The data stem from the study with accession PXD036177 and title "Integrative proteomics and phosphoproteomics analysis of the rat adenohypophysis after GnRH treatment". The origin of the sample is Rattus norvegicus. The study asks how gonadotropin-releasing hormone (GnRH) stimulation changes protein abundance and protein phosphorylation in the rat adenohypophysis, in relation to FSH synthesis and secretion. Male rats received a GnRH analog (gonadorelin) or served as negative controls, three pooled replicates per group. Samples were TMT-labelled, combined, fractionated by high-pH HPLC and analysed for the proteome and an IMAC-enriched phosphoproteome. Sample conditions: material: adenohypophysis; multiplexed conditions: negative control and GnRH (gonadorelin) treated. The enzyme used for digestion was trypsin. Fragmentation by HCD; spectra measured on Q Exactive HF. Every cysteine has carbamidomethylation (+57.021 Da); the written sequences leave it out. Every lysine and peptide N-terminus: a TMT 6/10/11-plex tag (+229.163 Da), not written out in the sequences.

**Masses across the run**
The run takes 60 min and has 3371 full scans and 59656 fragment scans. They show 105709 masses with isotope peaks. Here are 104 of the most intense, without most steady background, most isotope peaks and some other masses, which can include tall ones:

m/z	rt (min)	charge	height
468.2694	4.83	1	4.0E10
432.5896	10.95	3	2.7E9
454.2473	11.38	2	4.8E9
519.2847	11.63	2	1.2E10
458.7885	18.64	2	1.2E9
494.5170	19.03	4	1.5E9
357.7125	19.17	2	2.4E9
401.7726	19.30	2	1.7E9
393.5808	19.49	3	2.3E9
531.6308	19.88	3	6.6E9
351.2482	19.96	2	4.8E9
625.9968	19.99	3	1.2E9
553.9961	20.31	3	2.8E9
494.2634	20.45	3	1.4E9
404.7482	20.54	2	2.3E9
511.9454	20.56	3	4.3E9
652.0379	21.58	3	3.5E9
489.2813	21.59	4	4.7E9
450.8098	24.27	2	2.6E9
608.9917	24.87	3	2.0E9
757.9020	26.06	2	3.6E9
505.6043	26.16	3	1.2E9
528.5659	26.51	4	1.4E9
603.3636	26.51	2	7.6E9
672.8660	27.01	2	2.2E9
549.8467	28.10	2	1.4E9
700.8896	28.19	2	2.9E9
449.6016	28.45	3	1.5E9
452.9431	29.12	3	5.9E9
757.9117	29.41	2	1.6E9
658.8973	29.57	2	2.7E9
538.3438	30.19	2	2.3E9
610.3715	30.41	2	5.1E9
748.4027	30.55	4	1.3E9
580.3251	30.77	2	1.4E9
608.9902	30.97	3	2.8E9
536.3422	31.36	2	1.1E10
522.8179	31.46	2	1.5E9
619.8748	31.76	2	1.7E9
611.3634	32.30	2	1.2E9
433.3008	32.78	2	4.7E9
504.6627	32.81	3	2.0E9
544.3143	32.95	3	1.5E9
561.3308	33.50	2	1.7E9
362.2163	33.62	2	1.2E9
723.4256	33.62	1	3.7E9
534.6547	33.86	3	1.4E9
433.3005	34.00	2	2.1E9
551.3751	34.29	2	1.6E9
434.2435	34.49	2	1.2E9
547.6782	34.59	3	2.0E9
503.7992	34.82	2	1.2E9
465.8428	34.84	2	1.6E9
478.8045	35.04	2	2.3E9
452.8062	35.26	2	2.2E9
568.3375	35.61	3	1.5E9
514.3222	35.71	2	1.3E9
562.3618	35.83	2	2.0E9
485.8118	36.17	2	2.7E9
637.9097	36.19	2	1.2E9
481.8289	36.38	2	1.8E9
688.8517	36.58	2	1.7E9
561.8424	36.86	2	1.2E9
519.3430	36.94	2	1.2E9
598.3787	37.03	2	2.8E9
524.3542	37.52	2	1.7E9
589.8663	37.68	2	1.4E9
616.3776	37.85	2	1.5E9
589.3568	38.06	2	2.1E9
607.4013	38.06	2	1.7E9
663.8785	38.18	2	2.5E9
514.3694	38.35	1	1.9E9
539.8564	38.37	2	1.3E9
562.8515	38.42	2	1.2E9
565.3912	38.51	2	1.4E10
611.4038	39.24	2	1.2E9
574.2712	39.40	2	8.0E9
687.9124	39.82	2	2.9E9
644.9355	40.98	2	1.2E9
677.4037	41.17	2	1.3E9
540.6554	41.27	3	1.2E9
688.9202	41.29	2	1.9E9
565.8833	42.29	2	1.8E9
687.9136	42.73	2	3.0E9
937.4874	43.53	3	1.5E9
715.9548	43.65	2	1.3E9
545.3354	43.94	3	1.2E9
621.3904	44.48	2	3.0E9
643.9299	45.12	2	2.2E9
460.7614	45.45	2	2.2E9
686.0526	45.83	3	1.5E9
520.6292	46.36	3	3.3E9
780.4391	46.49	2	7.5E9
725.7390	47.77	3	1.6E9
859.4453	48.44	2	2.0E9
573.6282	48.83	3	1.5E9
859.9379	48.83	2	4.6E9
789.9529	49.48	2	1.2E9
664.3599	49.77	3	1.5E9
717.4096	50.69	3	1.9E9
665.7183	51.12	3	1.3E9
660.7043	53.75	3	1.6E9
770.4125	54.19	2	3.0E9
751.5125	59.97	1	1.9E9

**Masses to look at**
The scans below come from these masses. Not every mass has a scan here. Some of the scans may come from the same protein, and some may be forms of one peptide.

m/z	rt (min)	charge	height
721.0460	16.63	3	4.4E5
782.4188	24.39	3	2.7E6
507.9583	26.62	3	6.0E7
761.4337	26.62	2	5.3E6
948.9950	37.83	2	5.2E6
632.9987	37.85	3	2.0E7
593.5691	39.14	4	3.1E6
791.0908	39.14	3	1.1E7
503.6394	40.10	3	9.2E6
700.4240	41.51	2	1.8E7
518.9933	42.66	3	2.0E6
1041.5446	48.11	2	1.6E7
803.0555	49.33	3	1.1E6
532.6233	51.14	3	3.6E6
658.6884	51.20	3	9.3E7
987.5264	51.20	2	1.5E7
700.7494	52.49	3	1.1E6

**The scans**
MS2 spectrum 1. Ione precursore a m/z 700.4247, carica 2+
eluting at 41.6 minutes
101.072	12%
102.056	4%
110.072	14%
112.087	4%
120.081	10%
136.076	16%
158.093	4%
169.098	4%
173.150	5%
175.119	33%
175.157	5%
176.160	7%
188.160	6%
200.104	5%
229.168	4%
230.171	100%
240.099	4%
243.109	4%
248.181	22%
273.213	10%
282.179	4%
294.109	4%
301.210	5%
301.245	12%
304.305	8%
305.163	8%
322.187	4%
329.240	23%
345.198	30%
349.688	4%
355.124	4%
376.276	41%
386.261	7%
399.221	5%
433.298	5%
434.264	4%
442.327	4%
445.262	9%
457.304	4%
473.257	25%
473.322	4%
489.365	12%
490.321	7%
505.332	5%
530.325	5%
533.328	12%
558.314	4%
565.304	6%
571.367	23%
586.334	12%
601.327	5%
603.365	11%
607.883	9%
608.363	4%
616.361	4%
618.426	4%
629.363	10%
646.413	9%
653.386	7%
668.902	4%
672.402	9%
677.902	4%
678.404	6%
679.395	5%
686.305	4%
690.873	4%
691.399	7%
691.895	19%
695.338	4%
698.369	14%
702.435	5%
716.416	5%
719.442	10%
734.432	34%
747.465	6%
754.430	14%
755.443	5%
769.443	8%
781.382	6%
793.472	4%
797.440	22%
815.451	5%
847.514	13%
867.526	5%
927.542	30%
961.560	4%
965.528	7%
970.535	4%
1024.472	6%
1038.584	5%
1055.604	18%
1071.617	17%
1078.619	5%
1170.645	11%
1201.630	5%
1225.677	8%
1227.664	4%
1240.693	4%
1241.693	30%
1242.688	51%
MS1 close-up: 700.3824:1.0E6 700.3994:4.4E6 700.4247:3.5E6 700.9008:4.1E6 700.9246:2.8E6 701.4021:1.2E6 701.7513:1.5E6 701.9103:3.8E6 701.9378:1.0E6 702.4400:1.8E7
Interpretation: VGFITYNK, almost certain
Protein: SEC24 homolog D, COPII coat complex component (ENSRNOG00000070921, A0A8I6AII2)
Labelled peaks: 376.276 y(1), 490.321 y(2), 653.386 y(3), 754.430 y(4), 867.526 y(5), 434.264 y(5)^2, 1071.617 y(7), 329.240 b(1), 386.261 b(2), 533.328 b(3), 646.413 b(4), 747.465 b(5), 301.245 a(1), 505.332 a(3), 120.081 Imm-F, 136.076 Imm-Y, 230.171 cleaved tag

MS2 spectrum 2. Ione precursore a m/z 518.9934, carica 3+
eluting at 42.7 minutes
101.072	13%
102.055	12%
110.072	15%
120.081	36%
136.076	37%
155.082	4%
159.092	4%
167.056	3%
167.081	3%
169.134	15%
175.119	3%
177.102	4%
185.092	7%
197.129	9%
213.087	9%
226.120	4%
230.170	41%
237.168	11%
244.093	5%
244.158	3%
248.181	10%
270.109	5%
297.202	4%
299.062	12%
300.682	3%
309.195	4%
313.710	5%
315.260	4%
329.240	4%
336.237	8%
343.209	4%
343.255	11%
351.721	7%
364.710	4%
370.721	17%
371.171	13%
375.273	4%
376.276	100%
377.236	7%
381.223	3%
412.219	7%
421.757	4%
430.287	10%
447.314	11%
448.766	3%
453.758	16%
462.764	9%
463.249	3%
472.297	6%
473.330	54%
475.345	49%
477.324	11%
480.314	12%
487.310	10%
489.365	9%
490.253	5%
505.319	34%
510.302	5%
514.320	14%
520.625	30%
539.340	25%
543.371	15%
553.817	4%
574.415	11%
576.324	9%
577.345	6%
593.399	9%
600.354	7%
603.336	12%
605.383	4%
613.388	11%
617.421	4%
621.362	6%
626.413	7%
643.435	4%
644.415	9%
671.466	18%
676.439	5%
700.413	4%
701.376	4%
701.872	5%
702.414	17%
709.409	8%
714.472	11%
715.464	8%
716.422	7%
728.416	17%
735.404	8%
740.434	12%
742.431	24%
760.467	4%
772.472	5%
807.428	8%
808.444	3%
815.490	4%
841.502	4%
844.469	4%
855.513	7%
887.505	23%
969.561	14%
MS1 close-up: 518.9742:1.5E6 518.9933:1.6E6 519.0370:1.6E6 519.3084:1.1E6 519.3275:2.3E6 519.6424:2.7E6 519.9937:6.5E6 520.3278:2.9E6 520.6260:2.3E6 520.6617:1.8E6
Interpretation: LEQQLAGIPK, almost certain
Protein: ATP-binding cassette sub-family D member 1 (Abcd1, D3ZHR2)
Labelled peaks: 376.276 y(1), 473.330 y(2), 237.168 y(2)^2, 643.435 y(4), 714.472 y(5), 343.255 b(1), 472.297 b(2), 600.354 b(3), 728.416 b(4), 841.502 b(5), 969.561 b(7), 626.413 y(4)-17, 313.710 y(4)-17^2, 315.260 a(1), 101.072 Imm-Q, 102.055 Imm-E, 230.170 cleaved tag
Probable second peptide in the scan: VANVELYYK (3+, m/z 519.64): 514.320 b(3), 539.340 y(2), 613.388 b(4), 742.431 b(5), 815.490 y(4), 855.513 b(6)

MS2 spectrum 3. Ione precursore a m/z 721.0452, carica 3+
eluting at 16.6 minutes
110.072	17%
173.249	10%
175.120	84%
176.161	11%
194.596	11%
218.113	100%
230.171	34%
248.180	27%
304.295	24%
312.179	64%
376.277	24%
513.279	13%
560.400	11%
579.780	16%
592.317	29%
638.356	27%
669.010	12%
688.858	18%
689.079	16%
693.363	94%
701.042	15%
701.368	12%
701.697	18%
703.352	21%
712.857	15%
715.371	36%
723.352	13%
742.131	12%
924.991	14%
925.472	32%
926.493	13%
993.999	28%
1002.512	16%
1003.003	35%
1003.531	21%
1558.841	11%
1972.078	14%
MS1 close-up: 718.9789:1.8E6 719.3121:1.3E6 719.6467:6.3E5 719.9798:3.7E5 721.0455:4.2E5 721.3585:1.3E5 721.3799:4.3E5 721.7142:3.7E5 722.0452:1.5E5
Interpretation: unassigned

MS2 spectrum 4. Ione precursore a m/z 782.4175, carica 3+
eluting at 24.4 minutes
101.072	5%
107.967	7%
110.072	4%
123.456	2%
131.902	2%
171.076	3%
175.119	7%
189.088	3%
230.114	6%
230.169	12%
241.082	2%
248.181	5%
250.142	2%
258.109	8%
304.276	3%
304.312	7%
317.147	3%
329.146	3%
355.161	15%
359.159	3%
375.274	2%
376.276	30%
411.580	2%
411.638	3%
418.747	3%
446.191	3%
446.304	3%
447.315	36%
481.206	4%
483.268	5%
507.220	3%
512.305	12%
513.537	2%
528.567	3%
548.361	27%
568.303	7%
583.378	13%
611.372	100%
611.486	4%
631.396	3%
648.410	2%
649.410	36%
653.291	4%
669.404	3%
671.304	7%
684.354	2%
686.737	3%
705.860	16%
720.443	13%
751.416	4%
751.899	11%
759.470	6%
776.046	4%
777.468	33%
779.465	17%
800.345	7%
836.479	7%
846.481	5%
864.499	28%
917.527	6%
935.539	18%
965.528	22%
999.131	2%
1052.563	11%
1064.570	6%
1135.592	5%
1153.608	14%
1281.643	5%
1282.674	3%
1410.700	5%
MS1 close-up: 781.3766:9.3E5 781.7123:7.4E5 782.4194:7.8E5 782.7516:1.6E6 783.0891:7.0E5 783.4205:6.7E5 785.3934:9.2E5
Interpretation: GPQVPAGESTQEASGATTAK, almost certain
Protein: ATP-binding cassette sub-family D member 1 (Abcd1, D3ZHR2)
Labelled peaks: 376.276 y(1), 447.315 y(2), 548.361 y(3), 649.410 y(4), 720.443 y(5), 777.468 y(6), 864.499 y(7), 935.539 y(8), 1064.570 y(9), 512.305 b(3), 611.372 b(4), 779.465 b(6), 836.479 b(7), 965.528 b(8), 1052.563 b(9), 1153.608 b(10), 1410.700 b(12), 631.396 y(4)-18, 846.481 y(7)-18, 917.527 y(8)-18, 1135.592 b(10)-18, 583.378 a(4), 171.076 internal ST-18, 189.088 internal ST, 230.114 internal TQ, 258.109 internal QE, 317.147 internal STQ, 329.146 internal QEA, 355.161 internal PAGE, 359.159 internal TQE, 446.191 internal ESTQ, 101.072 Imm-Q, 230.169 cleaved tag

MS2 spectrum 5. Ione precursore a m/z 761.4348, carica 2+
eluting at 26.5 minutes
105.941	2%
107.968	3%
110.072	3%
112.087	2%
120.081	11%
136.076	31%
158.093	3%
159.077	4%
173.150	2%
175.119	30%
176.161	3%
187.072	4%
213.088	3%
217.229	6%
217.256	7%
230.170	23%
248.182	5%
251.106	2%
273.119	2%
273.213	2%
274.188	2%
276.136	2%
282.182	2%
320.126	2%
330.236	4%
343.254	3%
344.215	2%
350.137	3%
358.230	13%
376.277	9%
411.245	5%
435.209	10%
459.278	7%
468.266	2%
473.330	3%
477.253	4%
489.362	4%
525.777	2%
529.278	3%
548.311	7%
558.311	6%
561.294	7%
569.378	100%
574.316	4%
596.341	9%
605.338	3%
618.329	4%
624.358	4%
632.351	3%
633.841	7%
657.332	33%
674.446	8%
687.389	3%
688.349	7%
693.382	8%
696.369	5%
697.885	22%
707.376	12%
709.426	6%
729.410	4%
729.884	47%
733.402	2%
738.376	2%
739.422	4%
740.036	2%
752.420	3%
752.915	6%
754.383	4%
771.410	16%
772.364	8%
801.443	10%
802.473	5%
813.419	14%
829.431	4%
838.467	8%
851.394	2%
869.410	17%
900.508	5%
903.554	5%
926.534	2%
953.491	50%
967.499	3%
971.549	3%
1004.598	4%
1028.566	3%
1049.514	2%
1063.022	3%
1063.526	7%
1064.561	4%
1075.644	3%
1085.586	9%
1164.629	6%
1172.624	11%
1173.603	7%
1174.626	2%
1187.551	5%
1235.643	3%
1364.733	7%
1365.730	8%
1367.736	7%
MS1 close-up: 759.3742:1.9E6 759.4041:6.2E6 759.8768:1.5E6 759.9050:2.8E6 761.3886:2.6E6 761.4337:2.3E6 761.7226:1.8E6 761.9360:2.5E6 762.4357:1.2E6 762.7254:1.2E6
Interpretation: QTHIEDPALIR, almost certain
Protein: NADH dehydrogenase [ubiquinone] 1 beta subcomplex subunit 4 (Ndufb4, A0A8I5ZPY8)
Labelled peaks: 175.119 y(1), 569.378 y(5), 926.534 y(8), 358.230 b(1), 459.278 b(2), 596.341 b(3), 709.426 b(4), 838.467 b(5), 953.491 b(6), 477.253 b(6)^2, 525.777 b(7)^2, 561.294 b(8)^2, 158.093 y(1)-17, 574.316 y(10)-17^2, 330.236 a(1), 752.915 p-17^2, 282.182 internal PAL, 110.072 Imm-H, 112.087 Imm-R-17, 230.170 cleaved tag

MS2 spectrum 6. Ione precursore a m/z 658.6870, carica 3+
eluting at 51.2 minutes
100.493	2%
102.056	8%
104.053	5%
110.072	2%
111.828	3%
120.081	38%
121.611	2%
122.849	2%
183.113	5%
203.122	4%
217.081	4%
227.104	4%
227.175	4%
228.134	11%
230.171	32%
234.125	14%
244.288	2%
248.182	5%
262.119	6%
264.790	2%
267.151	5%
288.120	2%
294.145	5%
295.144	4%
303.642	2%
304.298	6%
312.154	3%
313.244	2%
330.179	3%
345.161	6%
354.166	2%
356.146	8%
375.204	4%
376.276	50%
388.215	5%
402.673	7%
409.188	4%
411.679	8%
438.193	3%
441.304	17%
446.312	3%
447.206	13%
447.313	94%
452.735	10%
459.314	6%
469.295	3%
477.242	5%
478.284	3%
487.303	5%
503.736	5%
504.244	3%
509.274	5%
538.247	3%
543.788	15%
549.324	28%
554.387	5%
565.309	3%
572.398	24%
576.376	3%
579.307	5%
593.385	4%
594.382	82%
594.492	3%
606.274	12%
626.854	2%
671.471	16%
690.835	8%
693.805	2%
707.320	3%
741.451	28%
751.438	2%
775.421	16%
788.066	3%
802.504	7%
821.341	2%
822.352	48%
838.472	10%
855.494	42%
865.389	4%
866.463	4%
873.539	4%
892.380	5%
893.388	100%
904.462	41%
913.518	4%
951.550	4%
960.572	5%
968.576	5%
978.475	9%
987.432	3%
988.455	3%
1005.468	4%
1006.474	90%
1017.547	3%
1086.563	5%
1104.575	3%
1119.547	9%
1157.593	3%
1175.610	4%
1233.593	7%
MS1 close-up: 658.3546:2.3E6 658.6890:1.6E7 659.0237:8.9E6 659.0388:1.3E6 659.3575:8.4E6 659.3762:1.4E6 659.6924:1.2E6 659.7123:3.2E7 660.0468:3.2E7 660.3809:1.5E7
Interpretation: SCETDALINFFAK, almost certain
Protein: SEC24 homolog D, COPII coat complex component (ENSRNOG00000070921, A0A8I6AII2)
Labelled peaks: 376.276 y(1), 447.313 y(2), 594.382 y(3), 741.451 y(4), 855.494 y(5), 968.576 y(6), 606.274 b(3), 707.320 b(4), 822.352 b(5), 893.388 b(6), 1006.474 b(7), 1119.547 b(8), 1233.593 b(9), 838.472 y(5)-17, 951.550 y(6)-17, 988.455 b(7)-18, 865.389 a(6), 978.475 a(7), 217.081 internal TD, 227.175 internal LI, 228.134 internal IN, 234.125 internal NF-28, 262.119 internal NF, 267.151 internal FF-28, 288.120 internal TDA, 295.144 internal FF, 375.204 internal INF, 409.188 internal NFF, 102.056 Imm-E, 120.081 Imm-F, 230.171 cleaved tag

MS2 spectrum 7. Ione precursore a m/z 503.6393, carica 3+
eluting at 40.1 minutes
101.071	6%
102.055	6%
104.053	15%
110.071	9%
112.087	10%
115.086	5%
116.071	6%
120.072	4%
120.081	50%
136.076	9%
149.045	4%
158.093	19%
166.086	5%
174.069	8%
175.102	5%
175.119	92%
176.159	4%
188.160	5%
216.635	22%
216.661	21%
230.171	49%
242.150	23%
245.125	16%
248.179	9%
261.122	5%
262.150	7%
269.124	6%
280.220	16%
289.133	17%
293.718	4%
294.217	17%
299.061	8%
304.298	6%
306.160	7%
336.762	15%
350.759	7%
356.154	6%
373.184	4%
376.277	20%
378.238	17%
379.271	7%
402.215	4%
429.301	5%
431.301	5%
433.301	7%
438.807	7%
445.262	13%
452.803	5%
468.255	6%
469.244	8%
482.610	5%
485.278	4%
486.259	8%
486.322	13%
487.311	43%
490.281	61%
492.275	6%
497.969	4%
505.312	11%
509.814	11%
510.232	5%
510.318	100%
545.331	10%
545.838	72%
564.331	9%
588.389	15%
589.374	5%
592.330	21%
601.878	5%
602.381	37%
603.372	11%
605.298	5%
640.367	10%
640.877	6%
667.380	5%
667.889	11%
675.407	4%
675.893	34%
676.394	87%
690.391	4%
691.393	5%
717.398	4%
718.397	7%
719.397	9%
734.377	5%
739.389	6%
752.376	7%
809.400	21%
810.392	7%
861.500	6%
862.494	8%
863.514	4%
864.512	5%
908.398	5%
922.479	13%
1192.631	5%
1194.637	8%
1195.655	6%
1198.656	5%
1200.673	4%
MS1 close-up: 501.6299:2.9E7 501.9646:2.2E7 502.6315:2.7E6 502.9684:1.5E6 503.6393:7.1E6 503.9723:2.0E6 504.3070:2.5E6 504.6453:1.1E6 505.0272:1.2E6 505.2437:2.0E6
Interpretation: KIGFDAIMR, almost certain
Protein: SEC24 homolog D, COPII coat complex component (ENSRNOG00000070921, A0A8I6AII2)
Labelled peaks: 175.119 y(1), 306.160 y(2), 490.281 y(4), 752.376 y(6), 809.400 y(7), 922.479 y(8), 294.217 b(1)^2, 350.759 b(2)^2, 379.271 b(3)^2, 452.803 b(4)^2, 510.318 b(5)^2, 545.838 b(6)^2, 602.381 b(7)^2, 667.889 b(8)^2, 158.093 y(1)-17, 289.133 y(2)-17, 402.215 y(3)-17, 734.377 y(6)-18, 497.969 p-17^3, 104.053 Imm-M, 112.087 Imm-R-17, 120.081 Imm-F, 230.171 cleaved tag

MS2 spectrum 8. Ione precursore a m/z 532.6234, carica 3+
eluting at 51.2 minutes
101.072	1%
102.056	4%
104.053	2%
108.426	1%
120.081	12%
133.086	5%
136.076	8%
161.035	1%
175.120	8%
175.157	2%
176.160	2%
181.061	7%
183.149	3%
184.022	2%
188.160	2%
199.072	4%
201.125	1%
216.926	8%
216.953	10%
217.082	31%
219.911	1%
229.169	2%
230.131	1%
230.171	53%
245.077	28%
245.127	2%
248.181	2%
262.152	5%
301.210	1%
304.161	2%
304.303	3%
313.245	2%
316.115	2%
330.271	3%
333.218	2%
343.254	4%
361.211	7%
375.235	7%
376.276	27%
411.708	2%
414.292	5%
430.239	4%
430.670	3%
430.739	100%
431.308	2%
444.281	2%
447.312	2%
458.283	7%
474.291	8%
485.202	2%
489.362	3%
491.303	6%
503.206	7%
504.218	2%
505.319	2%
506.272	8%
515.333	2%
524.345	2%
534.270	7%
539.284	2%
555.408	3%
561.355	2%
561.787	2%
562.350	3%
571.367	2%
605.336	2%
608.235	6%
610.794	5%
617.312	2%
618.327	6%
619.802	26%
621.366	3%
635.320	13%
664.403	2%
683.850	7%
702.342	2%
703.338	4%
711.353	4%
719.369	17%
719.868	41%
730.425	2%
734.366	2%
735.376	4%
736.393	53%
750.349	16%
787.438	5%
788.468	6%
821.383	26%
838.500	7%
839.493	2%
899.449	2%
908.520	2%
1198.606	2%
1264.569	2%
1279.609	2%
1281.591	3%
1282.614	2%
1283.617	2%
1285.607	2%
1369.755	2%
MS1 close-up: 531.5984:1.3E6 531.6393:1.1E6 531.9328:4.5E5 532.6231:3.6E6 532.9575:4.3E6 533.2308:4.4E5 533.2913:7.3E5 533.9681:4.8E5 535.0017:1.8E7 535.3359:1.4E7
Interpretation: unknown

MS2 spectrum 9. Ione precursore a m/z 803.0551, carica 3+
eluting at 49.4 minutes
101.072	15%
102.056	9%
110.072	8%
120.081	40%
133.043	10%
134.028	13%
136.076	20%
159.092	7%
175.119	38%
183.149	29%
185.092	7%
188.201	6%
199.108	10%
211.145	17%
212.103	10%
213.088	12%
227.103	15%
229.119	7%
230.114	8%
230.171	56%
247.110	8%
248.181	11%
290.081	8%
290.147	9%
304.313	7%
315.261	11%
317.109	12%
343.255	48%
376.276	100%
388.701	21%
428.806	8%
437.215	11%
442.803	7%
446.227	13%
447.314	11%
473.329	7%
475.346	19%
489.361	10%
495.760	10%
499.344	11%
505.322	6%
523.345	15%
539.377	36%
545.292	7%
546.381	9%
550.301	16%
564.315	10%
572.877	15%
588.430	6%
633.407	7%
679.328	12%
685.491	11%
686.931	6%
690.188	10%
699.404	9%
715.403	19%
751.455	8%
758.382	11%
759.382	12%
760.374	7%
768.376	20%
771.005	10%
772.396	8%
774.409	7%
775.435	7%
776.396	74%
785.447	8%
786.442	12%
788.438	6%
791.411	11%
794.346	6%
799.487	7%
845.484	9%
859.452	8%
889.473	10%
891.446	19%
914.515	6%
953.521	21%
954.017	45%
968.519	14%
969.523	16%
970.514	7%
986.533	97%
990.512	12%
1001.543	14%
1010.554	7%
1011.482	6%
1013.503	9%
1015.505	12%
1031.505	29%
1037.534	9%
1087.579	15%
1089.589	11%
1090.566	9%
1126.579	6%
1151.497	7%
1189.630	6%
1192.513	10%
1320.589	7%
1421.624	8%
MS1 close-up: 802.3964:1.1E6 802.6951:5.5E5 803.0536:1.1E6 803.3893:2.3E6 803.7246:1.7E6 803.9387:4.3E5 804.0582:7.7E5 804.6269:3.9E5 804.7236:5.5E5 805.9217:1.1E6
Interpretation: not identified

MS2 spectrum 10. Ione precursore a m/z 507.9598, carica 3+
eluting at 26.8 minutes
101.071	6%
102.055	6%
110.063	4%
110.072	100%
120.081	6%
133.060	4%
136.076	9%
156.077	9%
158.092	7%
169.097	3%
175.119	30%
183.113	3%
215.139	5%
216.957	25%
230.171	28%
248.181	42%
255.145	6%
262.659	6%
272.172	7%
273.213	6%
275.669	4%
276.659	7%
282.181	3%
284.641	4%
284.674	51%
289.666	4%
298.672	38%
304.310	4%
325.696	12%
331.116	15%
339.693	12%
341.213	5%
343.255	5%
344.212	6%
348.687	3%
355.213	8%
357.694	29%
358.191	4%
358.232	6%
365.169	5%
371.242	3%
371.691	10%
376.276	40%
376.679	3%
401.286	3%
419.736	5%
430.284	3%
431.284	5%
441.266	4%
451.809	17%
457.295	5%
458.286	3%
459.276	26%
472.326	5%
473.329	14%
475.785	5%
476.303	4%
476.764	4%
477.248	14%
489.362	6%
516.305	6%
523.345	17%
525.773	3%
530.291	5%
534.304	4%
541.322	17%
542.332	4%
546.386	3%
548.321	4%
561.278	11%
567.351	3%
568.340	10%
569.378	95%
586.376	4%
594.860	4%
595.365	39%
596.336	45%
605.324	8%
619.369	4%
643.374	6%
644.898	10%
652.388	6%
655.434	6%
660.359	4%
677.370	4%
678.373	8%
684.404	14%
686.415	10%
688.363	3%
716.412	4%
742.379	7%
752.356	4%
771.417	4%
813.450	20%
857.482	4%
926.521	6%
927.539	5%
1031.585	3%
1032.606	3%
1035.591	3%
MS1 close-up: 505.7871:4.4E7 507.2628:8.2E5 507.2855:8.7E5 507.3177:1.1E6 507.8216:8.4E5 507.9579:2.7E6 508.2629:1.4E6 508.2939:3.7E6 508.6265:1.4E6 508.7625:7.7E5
Same neutral mass as scan 5, in a different charge state and at about the same time. The peaks in common include that scan's b(1), b(2), b(3), b(6)^2, b(7)^2, y(1), y(5) and y(8).
Interpretation: QTHIEDPALIR, almost certain
Protein: NADH dehydrogenase [ubiquinone] 1 beta subcomplex subunit 4 (Ndufb4, A0A8I5ZPY8)
Labelled peaks: 175.119 y(1), 401.286 y(3), 472.326 y(4), 569.378 y(5), 684.404 y(6), 813.450 y(7), 926.521 y(8), 358.232 b(1), 459.276 b(2), 596.336 b(3), 298.672 b(3)^2, 355.213 b(4)^2, 419.736 b(5)^2, 477.248 b(6)^2, 525.773 b(7)^2, 158.092 y(1)-17, 441.266 b(2)-18, 289.666 b(3)-18^2, 431.284 a(2), 568.340 a(3), 282.181 internal PAL, 101.071 Imm-Q, 102.055 Imm-E, 110.072 Imm-H, 230.171 cleaved tag

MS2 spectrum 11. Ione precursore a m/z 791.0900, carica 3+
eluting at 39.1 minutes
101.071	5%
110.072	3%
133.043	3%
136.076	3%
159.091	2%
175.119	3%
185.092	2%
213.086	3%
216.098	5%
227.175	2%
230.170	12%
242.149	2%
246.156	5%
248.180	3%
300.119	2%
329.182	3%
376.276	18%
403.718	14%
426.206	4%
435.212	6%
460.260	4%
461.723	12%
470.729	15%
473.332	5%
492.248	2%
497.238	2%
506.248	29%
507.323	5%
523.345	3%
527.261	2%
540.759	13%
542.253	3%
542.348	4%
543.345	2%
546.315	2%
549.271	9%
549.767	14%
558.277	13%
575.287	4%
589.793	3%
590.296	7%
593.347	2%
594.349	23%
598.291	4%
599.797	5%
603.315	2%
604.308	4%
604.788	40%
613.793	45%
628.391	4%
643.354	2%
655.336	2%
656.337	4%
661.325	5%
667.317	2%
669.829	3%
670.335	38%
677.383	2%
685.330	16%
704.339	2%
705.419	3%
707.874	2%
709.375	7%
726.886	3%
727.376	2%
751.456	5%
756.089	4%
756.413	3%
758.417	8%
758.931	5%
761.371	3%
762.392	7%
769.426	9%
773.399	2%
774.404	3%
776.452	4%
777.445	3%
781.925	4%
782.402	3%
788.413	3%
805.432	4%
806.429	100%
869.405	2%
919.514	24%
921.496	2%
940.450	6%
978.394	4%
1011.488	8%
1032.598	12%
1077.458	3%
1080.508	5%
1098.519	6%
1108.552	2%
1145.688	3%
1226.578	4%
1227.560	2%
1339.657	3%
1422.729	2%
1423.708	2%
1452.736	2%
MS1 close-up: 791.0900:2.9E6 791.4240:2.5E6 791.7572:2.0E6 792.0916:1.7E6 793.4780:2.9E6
Interpretation: HCASPSAASQLILPDSMK, almost certain
Protein: SEC24 homolog D, COPII coat complex component (ENSRNOG00000070921, A0A8I6AII2)
Labelled peaks: 376.276 y(1), 594.349 y(3), 709.375 y(4), 806.429 y(5), 403.718 y(5)^2, 919.514 y(6), 460.260 y(6)^2, 1032.598 y(7), 1145.688 y(8), 527.261 b(2), 598.291 b(3), 685.330 b(4), 435.212 b(6)^2, 940.450 b(7), 470.729 b(7)^2, 1011.488 b(8), 506.248 b(8)^2, 1098.519 b(9), 549.767 b(9)^2, 1226.578 b(10), 613.793 b(10)^2, 1339.657 b(11), 670.335 b(11)^2, 1452.736 b(12), 788.413 y(5)-18, 667.317 b(4)-18, 426.206 b(6)-18^2, 461.723 b(7)-18^2, 497.238 b(8)-18^2, 1080.508 b(9)-18, 540.759 b(9)-18^2, 604.788 b(10)-18^2, 661.325 b(11)-18^2, 185.092 internal SP, 213.086 internal PD, 216.098 internal SQ, 227.175 internal LI, 242.149 internal QL, 300.119 internal PDS, 329.182 internal SQL, 101.071 Imm-Q, 110.072 Imm-H, 133.043 Imm-C(cam), 230.170 cleaved tag
Probable second peptide in the scan: ALQYACGNALVCDNVEDAR (3+, m/z 790.05): 175.119 y(1), 246.156 y(2), 542.348 b(3), 705.419 b(4), 776.452 b(5), 978.394 y(8), 1077.458 y(9)

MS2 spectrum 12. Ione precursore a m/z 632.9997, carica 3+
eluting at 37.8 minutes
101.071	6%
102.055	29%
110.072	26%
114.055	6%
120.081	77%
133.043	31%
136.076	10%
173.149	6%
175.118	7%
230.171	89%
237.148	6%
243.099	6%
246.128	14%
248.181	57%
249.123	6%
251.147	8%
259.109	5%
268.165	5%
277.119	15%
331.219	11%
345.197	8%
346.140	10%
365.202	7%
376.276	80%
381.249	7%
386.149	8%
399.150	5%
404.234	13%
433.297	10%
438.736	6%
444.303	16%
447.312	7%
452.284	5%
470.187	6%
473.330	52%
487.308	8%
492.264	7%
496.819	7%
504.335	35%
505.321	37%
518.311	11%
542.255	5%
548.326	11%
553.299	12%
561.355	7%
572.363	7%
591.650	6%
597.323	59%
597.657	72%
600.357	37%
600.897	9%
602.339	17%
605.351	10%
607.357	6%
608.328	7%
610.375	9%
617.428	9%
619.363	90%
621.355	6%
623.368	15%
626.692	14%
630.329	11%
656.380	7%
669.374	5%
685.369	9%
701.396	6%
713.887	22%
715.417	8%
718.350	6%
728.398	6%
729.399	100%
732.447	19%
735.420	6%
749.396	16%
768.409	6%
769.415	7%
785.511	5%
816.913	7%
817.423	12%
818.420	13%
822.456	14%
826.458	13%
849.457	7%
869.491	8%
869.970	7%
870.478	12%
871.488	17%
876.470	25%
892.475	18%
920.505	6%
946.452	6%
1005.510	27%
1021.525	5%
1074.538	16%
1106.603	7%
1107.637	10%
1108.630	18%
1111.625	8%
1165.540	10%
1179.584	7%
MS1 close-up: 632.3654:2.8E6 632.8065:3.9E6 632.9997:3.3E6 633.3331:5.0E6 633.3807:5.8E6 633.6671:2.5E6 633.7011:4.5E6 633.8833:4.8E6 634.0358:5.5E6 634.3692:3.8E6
Interpretation: SSPVEFECINEK, almost certain
Protein: Copine 3 (Cpne3, D3ZLA3)
Labelled peaks: 376.276 y(1), 505.321 y(2), 619.363 y(3), 732.447 y(4), 892.475 y(5), 1021.525 y(6), 404.234 b(2), 600.357 b(4), 729.399 b(5), 876.470 b(6), 1005.510 b(7), 1165.540 b(8), 487.308 y(2)-18, 602.339 y(3)-17, 715.417 y(4)-17, 572.363 a(4), 102.055 Imm-E, 120.081 Imm-F, 133.043 Imm-C(cam), 230.171 cleaved tag

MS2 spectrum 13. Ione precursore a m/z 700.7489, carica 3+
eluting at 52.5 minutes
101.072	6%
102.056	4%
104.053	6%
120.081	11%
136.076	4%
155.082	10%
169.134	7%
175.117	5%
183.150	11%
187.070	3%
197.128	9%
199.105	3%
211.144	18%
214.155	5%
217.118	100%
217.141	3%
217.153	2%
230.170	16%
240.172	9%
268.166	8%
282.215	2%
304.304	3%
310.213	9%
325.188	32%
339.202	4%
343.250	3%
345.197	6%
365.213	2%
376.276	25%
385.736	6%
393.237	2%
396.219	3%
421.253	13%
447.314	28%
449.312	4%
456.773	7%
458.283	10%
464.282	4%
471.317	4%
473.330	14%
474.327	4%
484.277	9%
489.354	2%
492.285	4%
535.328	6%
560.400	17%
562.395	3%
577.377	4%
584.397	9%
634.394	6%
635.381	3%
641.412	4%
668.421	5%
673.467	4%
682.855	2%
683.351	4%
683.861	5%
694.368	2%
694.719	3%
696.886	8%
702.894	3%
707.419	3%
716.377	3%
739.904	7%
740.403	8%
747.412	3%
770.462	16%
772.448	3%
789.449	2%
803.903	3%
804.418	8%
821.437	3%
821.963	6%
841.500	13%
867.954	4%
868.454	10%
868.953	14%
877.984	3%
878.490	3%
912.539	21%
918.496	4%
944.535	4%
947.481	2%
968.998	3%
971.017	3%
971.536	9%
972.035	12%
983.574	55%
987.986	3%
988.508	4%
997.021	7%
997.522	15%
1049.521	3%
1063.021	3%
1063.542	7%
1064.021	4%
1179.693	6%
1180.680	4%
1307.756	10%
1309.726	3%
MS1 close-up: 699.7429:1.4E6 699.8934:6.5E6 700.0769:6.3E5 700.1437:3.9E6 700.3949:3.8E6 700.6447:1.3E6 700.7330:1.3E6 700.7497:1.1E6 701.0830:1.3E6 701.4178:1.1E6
Interpretation: QILGEAAAPVQPLVPGIPT, almost certain
Protein: ATP-binding cassette sub-family D member 1 (Abcd1, D3ZHR2)
Labelled peaks: 217.118 y(2), 484.277 y(5), 471.317 b(2), 584.397 b(3), 641.412 b(4), 770.462 b(5), 841.500 b(6), 912.539 b(7), 983.574 b(8), 1179.693 b(10), 1307.756 b(11), 102.056 y(1)-18, 199.105 y(2)-18, 268.166 internal APV, 310.213 internal PLV, 325.188 internal PVQ, 339.202 internal QPL, 535.328 internal PVQPL, 634.394 internal PVQPLV, 101.072 Imm-Q, 230.170 cleaved tag

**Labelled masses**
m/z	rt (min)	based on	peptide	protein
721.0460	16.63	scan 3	unknown	-
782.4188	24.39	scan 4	GPQVPAGESTQEASGATTAK	Abcd1
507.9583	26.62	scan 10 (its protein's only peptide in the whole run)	QTHIEDPALIR	Ndufb4 (rests on one peptide)
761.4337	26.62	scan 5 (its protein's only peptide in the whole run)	QTHIEDPALIR	Ndufb4 (rests on one peptide)
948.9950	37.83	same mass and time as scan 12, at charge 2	SSPVEFECINEK	Cpne3
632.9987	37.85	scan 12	SSPVEFECINEK	Cpne3
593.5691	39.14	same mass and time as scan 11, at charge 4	HCASPSAASQLILPDSMK	SEC24 homolog D, COPII coat complex component (A0A8I6AII2)
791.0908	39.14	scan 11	HCASPSAASQLILPDSMK	SEC24 homolog D, COPII coat complex component (A0A8I6AII2)
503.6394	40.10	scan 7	KIGFDAIMR	SEC24 homolog D, COPII coat complex component (A0A8I6AII2)
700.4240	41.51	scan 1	VGFITYNK	SEC24 homolog D, COPII coat complex component (A0A8I6AII2)
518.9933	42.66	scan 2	LEQQLAGIPK	Abcd1
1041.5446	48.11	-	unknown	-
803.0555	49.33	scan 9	unknown	-
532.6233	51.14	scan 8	unknown	-
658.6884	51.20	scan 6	SCETDALINFFAK	SEC24 homolog D, COPII coat complex component (A0A8I6AII2)
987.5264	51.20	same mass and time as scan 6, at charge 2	SCETDALINFFAK	SEC24 homolog D, COPII coat complex component (A0A8I6AII2)
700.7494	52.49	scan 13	QILGEAAAPVQPLVPGIPT	Abcd1

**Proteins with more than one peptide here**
- Scans 1, 6, 7 and 11: 4 peptides of SEC24 homolog D, COPII coat complex component (ENSRNOG00000070921, A0A8I6AII2). These scans cover residues 505-512, 704-712, 799-811 and 843-860 of its 1052 residues.
- Scans 2, 4 and 13: 3 peptides of ATP-binding cassette sub-family D member 1 (Abcd1, D3ZHR2). These scans cover residues 46-65, 700-709 and 719-737 of its 737 residues.